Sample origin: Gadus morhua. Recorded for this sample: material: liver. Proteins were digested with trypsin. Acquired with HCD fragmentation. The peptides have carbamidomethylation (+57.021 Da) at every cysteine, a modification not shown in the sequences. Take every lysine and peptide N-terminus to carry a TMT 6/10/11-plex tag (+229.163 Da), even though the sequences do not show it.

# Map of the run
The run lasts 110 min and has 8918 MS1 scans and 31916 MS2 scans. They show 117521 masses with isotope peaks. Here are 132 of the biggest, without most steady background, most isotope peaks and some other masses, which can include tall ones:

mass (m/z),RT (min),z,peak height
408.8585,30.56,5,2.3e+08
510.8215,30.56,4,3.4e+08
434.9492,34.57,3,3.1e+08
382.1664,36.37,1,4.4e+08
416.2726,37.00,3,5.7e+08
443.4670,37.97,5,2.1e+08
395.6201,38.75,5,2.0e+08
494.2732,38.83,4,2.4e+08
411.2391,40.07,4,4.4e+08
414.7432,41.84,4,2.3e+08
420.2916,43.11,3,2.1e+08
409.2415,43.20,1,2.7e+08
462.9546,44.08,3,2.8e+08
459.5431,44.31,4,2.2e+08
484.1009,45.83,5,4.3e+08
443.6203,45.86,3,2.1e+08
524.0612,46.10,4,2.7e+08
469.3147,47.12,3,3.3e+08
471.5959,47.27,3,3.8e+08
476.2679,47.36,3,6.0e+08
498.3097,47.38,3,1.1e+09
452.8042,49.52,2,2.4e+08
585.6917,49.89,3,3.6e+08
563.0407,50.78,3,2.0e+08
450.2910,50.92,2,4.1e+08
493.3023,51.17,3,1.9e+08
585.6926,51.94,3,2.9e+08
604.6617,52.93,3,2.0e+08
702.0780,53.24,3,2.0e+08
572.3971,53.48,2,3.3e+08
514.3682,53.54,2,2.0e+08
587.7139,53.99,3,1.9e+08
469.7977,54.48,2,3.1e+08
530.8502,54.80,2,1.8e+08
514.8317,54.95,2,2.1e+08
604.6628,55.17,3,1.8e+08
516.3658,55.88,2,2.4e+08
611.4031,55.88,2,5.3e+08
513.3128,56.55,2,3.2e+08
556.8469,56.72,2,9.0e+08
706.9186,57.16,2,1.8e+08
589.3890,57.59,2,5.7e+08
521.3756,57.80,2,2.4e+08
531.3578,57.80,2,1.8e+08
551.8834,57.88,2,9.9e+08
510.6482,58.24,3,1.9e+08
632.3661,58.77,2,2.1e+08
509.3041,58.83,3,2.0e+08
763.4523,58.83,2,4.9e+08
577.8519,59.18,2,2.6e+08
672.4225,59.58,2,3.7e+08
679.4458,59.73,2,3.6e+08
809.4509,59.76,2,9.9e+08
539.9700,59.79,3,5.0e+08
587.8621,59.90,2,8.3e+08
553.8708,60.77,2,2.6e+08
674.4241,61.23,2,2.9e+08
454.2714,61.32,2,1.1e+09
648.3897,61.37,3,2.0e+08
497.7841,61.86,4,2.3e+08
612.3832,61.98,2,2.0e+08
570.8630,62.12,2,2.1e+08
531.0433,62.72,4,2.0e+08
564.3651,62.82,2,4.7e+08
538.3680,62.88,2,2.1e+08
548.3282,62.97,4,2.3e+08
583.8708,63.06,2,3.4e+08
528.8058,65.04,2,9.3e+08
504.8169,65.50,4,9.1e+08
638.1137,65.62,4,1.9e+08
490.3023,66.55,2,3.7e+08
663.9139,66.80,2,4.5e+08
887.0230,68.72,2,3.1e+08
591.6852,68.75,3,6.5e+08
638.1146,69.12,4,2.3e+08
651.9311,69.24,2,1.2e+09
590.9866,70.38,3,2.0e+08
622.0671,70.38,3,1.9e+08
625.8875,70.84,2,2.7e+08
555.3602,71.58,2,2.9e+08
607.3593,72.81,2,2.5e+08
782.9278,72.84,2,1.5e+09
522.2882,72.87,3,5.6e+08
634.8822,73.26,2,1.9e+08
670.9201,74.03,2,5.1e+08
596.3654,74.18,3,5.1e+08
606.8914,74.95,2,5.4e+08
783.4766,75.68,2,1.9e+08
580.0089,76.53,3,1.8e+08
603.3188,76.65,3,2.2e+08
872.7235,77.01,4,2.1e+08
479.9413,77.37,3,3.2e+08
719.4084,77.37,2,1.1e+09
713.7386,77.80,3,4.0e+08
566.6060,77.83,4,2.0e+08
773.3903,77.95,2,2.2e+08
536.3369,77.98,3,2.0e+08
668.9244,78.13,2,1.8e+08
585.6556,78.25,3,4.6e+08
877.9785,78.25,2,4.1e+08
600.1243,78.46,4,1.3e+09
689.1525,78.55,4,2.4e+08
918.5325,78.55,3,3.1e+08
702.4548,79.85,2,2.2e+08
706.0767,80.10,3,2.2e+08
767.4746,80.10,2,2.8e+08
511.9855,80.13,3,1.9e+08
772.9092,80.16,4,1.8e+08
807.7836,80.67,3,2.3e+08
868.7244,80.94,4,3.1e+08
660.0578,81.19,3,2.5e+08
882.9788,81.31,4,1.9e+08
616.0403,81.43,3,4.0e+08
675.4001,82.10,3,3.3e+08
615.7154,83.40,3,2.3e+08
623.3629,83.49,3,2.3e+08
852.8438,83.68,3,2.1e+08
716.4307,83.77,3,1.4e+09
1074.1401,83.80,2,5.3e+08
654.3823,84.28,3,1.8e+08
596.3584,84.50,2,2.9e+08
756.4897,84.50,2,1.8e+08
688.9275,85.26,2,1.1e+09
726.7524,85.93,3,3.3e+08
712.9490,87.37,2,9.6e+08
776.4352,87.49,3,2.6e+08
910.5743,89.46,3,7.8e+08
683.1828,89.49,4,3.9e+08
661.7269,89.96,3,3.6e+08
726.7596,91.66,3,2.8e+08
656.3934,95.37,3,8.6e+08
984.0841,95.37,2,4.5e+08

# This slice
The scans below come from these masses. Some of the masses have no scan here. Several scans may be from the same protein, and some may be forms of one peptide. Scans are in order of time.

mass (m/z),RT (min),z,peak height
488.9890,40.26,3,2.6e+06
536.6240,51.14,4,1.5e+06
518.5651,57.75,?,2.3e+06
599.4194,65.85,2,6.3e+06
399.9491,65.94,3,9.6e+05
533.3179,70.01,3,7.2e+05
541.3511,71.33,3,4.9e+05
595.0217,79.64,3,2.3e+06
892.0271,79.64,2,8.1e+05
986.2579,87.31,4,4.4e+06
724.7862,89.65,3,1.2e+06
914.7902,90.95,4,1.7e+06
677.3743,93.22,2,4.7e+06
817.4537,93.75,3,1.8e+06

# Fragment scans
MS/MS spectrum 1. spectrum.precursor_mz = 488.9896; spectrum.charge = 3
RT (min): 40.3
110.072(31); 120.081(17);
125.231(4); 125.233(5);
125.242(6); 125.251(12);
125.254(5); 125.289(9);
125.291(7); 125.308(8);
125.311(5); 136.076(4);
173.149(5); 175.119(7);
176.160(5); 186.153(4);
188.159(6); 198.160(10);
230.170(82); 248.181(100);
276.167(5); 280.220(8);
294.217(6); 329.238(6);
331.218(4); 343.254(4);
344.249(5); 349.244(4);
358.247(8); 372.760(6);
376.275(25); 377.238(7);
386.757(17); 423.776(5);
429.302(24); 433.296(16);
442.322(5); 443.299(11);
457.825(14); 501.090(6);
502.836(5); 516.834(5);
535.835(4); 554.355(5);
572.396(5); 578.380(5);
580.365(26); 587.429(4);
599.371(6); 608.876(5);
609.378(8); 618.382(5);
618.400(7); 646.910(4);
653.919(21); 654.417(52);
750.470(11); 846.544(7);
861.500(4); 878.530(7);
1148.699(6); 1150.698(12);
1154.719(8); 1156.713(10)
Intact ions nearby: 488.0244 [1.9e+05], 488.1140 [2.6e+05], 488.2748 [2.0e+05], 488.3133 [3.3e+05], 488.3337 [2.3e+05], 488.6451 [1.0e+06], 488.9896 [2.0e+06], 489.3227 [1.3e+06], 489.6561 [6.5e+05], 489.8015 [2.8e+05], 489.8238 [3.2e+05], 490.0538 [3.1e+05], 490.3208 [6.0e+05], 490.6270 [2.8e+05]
Peak annotations: 120.081 [F immonium] | 230.170 [tag ion] | 294.217 [b1(2+)] | 349.244 [b2-H2O(2+)] | 358.247 [b2(2+)] | 376.275 [y1] | 386.757 [b3(2+)] | 433.296 [y2] | 443.299 [b4(2+)] | 516.834 [b5(2+)] | 580.365 [y3] | 587.429 [b1] | 750.470 [y5] | 861.500 [y6-NH3] | 878.530 [y6]
Match: KQGIFGK
Estimated probability: 99%
Source protein: EMAP like 3 (eml3, A0A8C5CIQ3)

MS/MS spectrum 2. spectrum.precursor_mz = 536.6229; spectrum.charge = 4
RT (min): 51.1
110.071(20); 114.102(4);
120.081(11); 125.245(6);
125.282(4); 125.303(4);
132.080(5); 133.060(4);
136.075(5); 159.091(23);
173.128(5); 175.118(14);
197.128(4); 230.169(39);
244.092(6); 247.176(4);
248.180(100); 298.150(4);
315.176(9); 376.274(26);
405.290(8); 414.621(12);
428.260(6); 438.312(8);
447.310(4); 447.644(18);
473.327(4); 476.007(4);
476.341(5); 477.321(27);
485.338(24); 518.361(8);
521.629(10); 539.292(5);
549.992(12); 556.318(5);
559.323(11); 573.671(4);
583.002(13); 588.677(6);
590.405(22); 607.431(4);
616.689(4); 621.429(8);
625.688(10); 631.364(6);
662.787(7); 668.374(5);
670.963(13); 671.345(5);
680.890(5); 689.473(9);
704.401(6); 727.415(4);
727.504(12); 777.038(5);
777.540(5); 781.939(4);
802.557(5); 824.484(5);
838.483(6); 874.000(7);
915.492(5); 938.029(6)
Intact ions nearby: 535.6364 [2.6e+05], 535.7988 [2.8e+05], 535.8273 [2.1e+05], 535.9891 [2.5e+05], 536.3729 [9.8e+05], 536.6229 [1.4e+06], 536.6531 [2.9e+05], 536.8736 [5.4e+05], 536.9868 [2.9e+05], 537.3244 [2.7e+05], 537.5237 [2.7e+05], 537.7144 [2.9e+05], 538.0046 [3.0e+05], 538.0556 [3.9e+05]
Peak annotations: 230.169 [tag ion] | 376.274 [y1] | 414.621 [b5(3+)] | 447.644 [b6(3+)] | 477.321 [y2] | 485.338 [b7(3+)] | 518.361 [b8(3+)] | 590.405 [y3] | 621.429 [b5(2+)] | 670.963 [b6(2+)] | 689.473 [y4] | 727.504 [b7(2+)] | 777.038 [b8(2+)] | 777.540 [b8(2+) iso1] | 802.557 [y5]
Match: TKKPVVLVLTK at M+1
Estimated probability: 99%
Source protein: Rho GTPase-activating protein 35 (A0A8C4Z6U1)

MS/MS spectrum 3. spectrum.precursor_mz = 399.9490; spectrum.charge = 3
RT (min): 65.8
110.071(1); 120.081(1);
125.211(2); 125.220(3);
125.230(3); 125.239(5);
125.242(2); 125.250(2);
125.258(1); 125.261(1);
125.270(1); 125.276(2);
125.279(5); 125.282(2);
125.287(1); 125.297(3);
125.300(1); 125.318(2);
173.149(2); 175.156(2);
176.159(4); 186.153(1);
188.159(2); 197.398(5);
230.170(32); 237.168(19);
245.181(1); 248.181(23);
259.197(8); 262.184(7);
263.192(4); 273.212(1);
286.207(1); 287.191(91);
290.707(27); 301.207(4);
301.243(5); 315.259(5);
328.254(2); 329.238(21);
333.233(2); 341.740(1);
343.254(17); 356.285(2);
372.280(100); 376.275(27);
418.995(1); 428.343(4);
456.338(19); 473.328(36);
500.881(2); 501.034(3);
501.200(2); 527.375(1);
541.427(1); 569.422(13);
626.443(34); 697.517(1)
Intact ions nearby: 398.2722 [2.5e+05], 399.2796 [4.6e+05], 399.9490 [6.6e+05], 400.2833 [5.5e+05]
Peak annotations: 230.170 [tag ion] | 237.168 [y2(2+)] | 315.259 [a1] | 343.254 [b1] | 376.275 [y1] | 428.343 [a2] | 456.338 [b2] | 473.328 [y2] | 541.427 [a3] | 569.422 [b3] | 626.443 [b4]
Match: LILGVPK
Estimated probability: 98%
Source protein: Hydroxy-delta-5-steroid dehydrogenase, 3 beta- and steroid delta-isomerase (hsd3b7, A0A8C5C6D6)

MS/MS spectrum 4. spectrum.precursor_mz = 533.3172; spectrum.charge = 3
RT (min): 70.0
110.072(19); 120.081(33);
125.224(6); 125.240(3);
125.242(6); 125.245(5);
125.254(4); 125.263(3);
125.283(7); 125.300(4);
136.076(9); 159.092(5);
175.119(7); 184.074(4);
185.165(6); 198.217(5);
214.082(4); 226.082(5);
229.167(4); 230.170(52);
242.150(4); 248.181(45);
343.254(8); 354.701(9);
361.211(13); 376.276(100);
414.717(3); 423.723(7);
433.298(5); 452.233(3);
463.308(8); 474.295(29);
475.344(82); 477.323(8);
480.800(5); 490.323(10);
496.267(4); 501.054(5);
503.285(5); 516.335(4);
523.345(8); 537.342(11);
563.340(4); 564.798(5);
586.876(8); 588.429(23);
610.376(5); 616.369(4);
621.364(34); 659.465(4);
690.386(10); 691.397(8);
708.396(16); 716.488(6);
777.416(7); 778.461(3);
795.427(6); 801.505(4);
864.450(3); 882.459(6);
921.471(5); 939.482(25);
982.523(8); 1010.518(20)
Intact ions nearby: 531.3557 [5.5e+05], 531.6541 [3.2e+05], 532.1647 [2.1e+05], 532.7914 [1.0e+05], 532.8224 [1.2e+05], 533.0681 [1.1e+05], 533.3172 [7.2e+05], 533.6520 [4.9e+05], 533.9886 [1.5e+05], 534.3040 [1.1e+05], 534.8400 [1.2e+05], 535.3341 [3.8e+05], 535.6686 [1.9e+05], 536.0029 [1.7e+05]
Peak annotations: 120.081 [F immonium] | 230.170 [tag ion] | 242.150 [GAL internal] | 361.211 [b1] | 376.276 [y1] | 474.295 [b2] | 475.344 [y2] | 588.429 [y3] | 621.364 [b3] | 659.465 [y4] | 690.386 [b4-H2O] | 708.396 [b4] | 716.488 [y5] | 777.416 [b5-H2O] | 795.427 [b5] | 864.450 [b6-H2O] | 882.459 [b6] | 921.471 [b7-H2O] | 939.482 [b7] | 982.523 [a8] | 1010.518 [b8]
Match: MLFSSSGALVK
Estimated probability: 99%
Source protein: RRM domain-containing protein (A0A8C5BAQ6)

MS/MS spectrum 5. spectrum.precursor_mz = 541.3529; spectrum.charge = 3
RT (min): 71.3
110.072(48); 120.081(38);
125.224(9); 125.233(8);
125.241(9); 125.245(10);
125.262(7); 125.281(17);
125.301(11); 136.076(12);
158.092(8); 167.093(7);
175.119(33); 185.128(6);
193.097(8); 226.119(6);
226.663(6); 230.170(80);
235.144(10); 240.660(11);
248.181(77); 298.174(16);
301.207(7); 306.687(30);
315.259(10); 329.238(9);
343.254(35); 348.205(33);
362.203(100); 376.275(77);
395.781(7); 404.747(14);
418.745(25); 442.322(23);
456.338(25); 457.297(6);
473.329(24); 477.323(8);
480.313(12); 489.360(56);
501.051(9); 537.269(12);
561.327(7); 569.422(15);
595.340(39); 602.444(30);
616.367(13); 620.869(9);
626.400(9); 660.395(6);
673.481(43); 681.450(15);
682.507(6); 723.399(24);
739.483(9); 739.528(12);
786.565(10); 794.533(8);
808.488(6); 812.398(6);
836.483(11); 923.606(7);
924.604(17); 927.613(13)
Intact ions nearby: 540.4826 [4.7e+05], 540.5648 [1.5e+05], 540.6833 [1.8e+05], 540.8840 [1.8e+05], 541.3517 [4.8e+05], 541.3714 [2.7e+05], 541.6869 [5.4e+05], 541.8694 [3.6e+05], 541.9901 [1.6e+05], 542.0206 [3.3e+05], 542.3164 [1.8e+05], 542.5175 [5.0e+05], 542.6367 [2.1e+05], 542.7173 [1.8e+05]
Peak annotations: 110.072 [H immonium] | 185.128 [IA internal] | 230.170 [tag ion] | 240.660 [b2(2+)] | 298.174 [b3(2+)] | 315.259 [a1] | 343.254 [b1] | 362.203 [b4(2+)] | 376.275 [y1] | 418.745 [b5(2+)] | 480.313 [b2] | 489.360 [y2] | 595.340 [b3] | 602.444 [y3] | 673.481 [y4] | 723.399 [b4] | 786.565 [y5] | 808.488 [a5] | 836.483 [b5]
Match: LHDQLIALLK
Estimated probability: 99%
Source protein: EMAP like 3 (eml3, A0A8C5CIQ3)

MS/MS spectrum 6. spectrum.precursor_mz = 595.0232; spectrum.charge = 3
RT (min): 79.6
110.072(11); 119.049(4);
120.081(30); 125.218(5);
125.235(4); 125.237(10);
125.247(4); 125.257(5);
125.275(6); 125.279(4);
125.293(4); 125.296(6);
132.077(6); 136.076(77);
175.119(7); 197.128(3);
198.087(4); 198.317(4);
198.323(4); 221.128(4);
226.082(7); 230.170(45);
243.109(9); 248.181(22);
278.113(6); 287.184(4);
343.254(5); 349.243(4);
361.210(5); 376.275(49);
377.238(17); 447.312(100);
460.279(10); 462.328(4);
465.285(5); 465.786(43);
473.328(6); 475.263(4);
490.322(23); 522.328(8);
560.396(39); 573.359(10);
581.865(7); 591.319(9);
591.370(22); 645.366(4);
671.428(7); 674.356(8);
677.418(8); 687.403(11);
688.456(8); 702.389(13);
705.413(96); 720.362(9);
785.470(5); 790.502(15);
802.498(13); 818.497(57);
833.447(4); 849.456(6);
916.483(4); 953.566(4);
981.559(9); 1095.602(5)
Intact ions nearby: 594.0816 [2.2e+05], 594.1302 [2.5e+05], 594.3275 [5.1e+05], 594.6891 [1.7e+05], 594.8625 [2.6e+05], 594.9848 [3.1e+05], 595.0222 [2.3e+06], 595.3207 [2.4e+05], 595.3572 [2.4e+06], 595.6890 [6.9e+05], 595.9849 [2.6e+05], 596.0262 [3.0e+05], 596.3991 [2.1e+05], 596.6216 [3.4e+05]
Peak annotations: 120.081 [F immonium] | 136.076 [Y immonium] | 230.170 [tag ion] | 243.109 [NQ internal] | 278.113 [YN internal] | 349.243 [a1] | 376.275 [y1] | 377.238 [b1] | 447.312 [y2] | 462.328 [a2] | 490.322 [b2] | 560.396 [y3] | 573.359 [b3-H2O] | 591.370 [b3] | 671.428 [y4-NH3] | 677.418 [a4] | 687.403 [b4-H2O] | 688.456 [y4] | 705.413 [b4] | 785.470 [y5-NH3] | 790.502 [a5] | 802.498 [y5] | 818.497 [b5] | 953.566 [a6] | 981.559 [b6] | 1095.602 [b7]
Match: FITNLYNQLAK
Estimated probability: 99%
Source protein: Rho GTPase-activating protein 35 (A0A8C4Z6U1)

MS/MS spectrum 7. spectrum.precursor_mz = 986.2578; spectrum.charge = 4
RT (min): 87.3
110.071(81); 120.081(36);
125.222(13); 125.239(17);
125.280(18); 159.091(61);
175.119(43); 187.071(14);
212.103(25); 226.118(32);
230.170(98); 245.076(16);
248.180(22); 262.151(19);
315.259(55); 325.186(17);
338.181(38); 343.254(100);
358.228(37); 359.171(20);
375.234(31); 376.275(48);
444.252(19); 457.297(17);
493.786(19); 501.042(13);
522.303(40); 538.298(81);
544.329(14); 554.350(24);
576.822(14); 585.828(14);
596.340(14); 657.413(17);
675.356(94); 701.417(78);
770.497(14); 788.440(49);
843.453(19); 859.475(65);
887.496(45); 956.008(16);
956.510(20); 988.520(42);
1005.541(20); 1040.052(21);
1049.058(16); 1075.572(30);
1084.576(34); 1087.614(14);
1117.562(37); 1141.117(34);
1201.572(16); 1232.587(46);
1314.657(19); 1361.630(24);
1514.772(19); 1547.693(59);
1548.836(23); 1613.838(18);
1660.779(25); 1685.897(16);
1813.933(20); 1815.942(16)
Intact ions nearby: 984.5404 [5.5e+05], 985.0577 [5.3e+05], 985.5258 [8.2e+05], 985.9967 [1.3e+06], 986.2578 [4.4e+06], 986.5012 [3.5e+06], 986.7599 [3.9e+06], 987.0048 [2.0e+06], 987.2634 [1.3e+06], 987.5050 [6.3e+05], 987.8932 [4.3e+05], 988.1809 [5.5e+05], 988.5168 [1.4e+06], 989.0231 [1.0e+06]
Peak annotations: 110.071 [H immonium] | 120.081 [F immonium] | 159.091 [W immonium] | 175.119 [y1] | 187.071 [GE internal] | 212.103 [PN internal] | 226.118 [PQ internal] | 230.170 [tag ion] | 245.076 [ED internal] | 262.151 [y2] | 315.259 [a1] | 325.186 [PQV internal] | 338.181 [y5(2+)] | 343.254 [b1] | 359.171 [PNF internal] | 375.234 [y3] | 538.298 [y4] | 554.350 [b3] | 596.340 [PQVSAL internal] | 675.356 [y5] | 701.417 [b4] | 788.440 [y6] | 843.453 [b12(2+)] | 859.475 [y7] | 887.496 [b5] | 956.008 [b14(2+)] | 956.510 [b14(2+) iso1] | 988.520 [y8] | 1005.541 [b15(2+)] | 1040.052 [b16-H2O(2+)] | 1049.058 [b16(2+)] | 1075.572 [b17-H2O(2+)] | 1084.576 [b17(2+)] | 1087.614 [b7] | 1117.562 [y9] | 1141.117 [b18(2+)] | 1232.587 [y10] | 1361.630 [y11] | 1547.693 [y13] | 1548.836 [b11] | 1660.779 [y14] | 1685.897 [b12]
Match: IPNFWVTTFVNHPQVSALLGEEDEEALHYLSR at M+1
Estimated probability: 99%
Source protein: Protein SET (seta, A0A8C5BN28)

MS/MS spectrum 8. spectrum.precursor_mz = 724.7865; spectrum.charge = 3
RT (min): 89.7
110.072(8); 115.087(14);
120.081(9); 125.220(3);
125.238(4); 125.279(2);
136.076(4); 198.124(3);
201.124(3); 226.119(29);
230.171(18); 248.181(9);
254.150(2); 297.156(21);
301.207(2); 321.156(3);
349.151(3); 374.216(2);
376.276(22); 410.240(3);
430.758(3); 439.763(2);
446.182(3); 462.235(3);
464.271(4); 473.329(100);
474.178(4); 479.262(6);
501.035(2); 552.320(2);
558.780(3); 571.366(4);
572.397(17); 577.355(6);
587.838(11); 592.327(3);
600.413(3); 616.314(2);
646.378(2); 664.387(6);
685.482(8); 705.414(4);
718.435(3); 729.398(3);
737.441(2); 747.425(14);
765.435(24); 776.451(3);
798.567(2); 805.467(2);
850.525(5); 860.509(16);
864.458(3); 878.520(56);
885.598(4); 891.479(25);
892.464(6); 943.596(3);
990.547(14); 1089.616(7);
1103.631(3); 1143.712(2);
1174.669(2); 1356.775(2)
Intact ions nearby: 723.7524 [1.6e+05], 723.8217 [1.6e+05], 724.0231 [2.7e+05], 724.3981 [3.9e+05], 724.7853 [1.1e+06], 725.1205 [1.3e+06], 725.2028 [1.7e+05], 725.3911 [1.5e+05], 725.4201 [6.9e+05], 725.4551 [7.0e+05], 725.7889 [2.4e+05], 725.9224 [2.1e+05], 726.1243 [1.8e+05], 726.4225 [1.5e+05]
Peak annotations: 136.076 [Y immonium] | 198.124 [PQ-CO internal] | 201.124 [LS internal] | 226.119 [PQ internal] | 230.171 [tag ion] | 297.156 [PQA internal] | 301.207 [b1] | 376.276 [y1] | 410.240 [LPQA internal] | 464.271 [b2] | 473.329 [y2] | 572.397 [y3] | 577.355 [b3] | 646.378 [b4-H2O] | 664.387 [b4] | 685.482 [y4] | 737.441 [a5] | 747.425 [b5-H2O] | 765.435 [b5] | 798.567 [y5] | 850.525 [a6] | 860.509 [b6-H2O] | 878.520 [b6] | 885.598 [y6] | 1103.631 [b8] | 1174.669 [b9] | 1356.775 [b11-H2O]
Match: AYLSTLPQALSLLVPK
Estimated probability: 99%
Source protein: Rho GTPase-activating protein 35 (A0A8C4Z6U1)

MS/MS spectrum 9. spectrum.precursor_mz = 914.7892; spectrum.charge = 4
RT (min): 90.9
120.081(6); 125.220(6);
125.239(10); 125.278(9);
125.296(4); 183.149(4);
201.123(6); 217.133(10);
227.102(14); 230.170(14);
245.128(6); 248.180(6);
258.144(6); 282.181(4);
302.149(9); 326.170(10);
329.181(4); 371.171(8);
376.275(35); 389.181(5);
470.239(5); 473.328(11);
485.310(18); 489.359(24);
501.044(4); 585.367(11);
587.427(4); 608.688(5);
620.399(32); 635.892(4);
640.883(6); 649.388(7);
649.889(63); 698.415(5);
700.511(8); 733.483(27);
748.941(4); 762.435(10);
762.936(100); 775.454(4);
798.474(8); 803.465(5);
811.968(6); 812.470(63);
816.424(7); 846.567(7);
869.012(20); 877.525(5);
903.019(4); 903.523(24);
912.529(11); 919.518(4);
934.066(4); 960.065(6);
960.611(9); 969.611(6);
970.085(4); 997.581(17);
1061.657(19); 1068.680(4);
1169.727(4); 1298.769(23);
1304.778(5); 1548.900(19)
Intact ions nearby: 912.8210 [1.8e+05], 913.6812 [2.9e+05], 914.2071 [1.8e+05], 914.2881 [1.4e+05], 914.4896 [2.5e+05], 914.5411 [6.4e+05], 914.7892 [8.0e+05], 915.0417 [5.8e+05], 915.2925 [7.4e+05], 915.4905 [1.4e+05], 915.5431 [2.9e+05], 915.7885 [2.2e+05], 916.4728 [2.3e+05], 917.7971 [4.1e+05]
Peak annotations: 120.081 [F immonium] | 201.123 [VT internal] | 217.133 [PF-CO internal] | 227.102 [EP internal] | 230.170 [tag ion] | 245.128 [PF internal] | 258.144 [SLG internal] | 302.149 [PFG internal] | 326.170 [PEV internal] | 329.181 [TNL internal] | 376.275 [y1] | 389.181 [PFGS internal] | 485.310 [b5(2+)] | 489.359 [y2] | 585.367 [b7(2+)] | 587.427 [b1] | 620.399 [y3] | 640.883 [b8-H2O(2+)] | 649.889 [b8(2+)] | 698.415 [b9(2+)] | 700.511 [b2] | 733.483 [y4] | 762.936 [b10(2+)] | 803.465 [b11-H2O(2+)] | 812.470 [b11(2+)] | 846.567 [y5] | 869.012 [b12(2+)] | 903.523 [b13-H2O(2+)] | 912.529 [b13(2+)] | 960.065 [y16(2+)] | 960.611 [y6] | 969.611 [b5] | 997.581 [b15(2+)] | 1061.657 [y7] | 1068.680 [b6] | 1169.727 [b7] | 1298.769 [b8] | 1304.778 [y10] | 1548.900 [y12]
Match: KLPGDVTEPEVISLGLPFGSVTNLLMLK at M+1
Estimated probability: 99%
Source protein: RRM domain-containing protein (A0A8C5BAQ6)

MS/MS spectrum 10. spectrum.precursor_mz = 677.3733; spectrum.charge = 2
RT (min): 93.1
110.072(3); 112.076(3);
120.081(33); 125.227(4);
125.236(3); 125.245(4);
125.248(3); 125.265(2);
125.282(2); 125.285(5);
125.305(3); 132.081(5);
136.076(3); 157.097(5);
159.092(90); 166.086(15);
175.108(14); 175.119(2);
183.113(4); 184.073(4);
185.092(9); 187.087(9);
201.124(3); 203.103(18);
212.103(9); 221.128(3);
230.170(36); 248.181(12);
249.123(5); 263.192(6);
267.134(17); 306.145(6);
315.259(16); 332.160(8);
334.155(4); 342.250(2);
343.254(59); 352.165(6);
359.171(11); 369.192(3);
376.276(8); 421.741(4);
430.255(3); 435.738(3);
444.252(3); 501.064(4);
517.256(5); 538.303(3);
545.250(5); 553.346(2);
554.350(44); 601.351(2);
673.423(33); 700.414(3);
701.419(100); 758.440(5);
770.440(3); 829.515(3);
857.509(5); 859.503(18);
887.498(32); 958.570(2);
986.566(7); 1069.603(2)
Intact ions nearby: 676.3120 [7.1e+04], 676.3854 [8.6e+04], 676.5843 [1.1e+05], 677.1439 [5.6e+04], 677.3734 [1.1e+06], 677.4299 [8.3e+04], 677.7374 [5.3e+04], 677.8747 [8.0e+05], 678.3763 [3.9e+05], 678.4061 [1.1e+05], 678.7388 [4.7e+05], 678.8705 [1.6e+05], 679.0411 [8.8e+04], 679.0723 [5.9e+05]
Peak annotations: 120.081 [F immonium] | 159.092 [W immonium] | 166.086 [y1] | 175.108 [TT-CO internal] | 183.113 [VT-H2O internal] | 185.092 [TT-H2O internal] | 201.124 [VT internal] | 203.103 [TT internal] | 212.103 [PN internal] | 230.170 [tag ion] | 249.123 [y2-H2O] | 267.134 [y2] | 315.259 [a1] | 334.155 [FW internal] | 343.254 [b1] | 359.171 [PNF internal] | 545.250 [PNFW internal] | 554.350 [b3] | 673.423 [a4] | 701.419 [b4] | 859.503 [a5] | 887.498 [b5] | 958.570 [a6] | 986.566 [b6] | 1069.603 [b7-H2O]
Match: IPNFWVTTF
Estimated probability: 99%
Source protein: Protein SET (seta, A0A8C5BN28)

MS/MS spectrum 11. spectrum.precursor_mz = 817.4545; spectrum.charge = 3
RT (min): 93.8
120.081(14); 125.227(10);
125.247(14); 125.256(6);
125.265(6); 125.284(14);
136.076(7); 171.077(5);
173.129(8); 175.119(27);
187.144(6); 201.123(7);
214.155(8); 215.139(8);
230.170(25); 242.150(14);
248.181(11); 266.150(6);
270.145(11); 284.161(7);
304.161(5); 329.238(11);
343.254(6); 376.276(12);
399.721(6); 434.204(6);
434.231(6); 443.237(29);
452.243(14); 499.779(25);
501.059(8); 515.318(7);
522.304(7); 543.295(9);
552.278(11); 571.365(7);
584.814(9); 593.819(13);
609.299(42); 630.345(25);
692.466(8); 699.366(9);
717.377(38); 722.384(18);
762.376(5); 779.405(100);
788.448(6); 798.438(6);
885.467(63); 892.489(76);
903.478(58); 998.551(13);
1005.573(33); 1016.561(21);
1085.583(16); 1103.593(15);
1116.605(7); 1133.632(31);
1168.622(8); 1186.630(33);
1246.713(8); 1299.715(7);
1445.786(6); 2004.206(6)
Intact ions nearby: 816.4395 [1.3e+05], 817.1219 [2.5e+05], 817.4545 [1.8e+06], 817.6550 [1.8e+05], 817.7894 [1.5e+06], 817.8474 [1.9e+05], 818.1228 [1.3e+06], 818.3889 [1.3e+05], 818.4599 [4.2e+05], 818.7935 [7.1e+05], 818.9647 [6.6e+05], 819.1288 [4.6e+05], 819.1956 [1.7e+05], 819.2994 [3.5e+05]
Peak annotations: 120.081 [F immonium] | 173.129 [SL-CO internal] | 175.119 [y1] | 187.144 [TL-CO internal] | 201.123 [SL internal] | 214.155 [LQ-CO internal] | 215.139 [TL internal] | 230.170 [tag ion] | 242.150 [LQ internal] | 304.161 [y2] | 329.238 [b1] | 434.204 [y3-NH3] | 515.318 [b2] | 552.278 [y4] | 609.299 [y5] | 630.345 [b3] | 699.366 [b4-H2O] | 717.377 [b4] | 722.384 [y6] | 762.376 [y7-NH3] | 779.405 [y7] | 798.438 [b5-H2O] | 885.467 [b6-H2O] | 892.489 [y8] | 903.478 [b6] | 998.551 [b7-H2O] | 1005.573 [y9] | 1016.561 [b7] | 1085.583 [b8-H2O] | 1103.593 [b8] | 1116.605 [y10-NH3] | 1133.632 [y10] | 1186.630 [b9-H2O] | 1246.713 [y11] | 1299.715 [b10-H2O] | 1445.786 [b11]
Match: VWDSVSLSTLQILGLGTFER
Estimated probability: 99%
Source protein: a variant or close relative of EMAP like 3 (eml3, A0A8C5CIQ3)

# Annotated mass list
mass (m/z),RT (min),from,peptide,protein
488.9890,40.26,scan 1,KQGIFGK,eml3
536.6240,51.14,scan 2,TKKPVVLVLTK at M+1,Rho GTPase-activating protein 35 (A0A8C4Z6U1)
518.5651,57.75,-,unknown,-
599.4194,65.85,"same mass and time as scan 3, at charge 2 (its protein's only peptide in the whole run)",LILGVPK,hsd3b7 (rests on one peptide)
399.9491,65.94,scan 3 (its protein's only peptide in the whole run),LILGVPK,hsd3b7 (rests on one peptide)
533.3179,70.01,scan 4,MLFSSSGALVK,RRM domain-containing protein (A0A8C5BAQ6)
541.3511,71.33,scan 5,LHDQLIALLK,eml3
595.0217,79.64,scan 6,FITNLYNQLAK,Rho GTPase-activating protein 35 (A0A8C4Z6U1)
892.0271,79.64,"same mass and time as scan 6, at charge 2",FITNLYNQLAK,Rho GTPase-activating protein 35 (A0A8C4Z6U1)
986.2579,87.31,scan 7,IPNFWVTTFVNHPQVSALLGEEDEEALHYLSR at M+1,seta
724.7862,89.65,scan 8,AYLSTLPQALSLLVPK,Rho GTPase-activating protein 35 (A0A8C4Z6U1)
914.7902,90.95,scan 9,KLPGDVTEPEVISLGLPFGSVTNLLMLK at M+1,RRM domain-containing protein (A0A8C5BAQ6)
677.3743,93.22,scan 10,IPNFWVTTF,seta
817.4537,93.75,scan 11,VWDSVSLSTLQILGLGTFER,a variant or close relative of eml3

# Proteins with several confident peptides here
- Scans 1, 5 and 11: 3 peptides of EMAP like 3 (eml3, A0A8C5CIQ3) or of its close relatives.
- Scans 2, 6 and 8: 3 peptides of Rho GTPase-activating protein 35 (A0A8C4Z6U1). These scans cover residues 182-203 and 341-356 of its 1250 residues.
- Scans 4 and 9: 2 peptides of RRM domain-containing protein (A0A8C5BAQ6). These scans cover residues 66-93 and 516-526 of its 575 residues.
- Scans 7 and 10: 2 peptides of Protein SET (seta, A0A8C5BN28). These scans cover residues 90-121 of its 284 residues.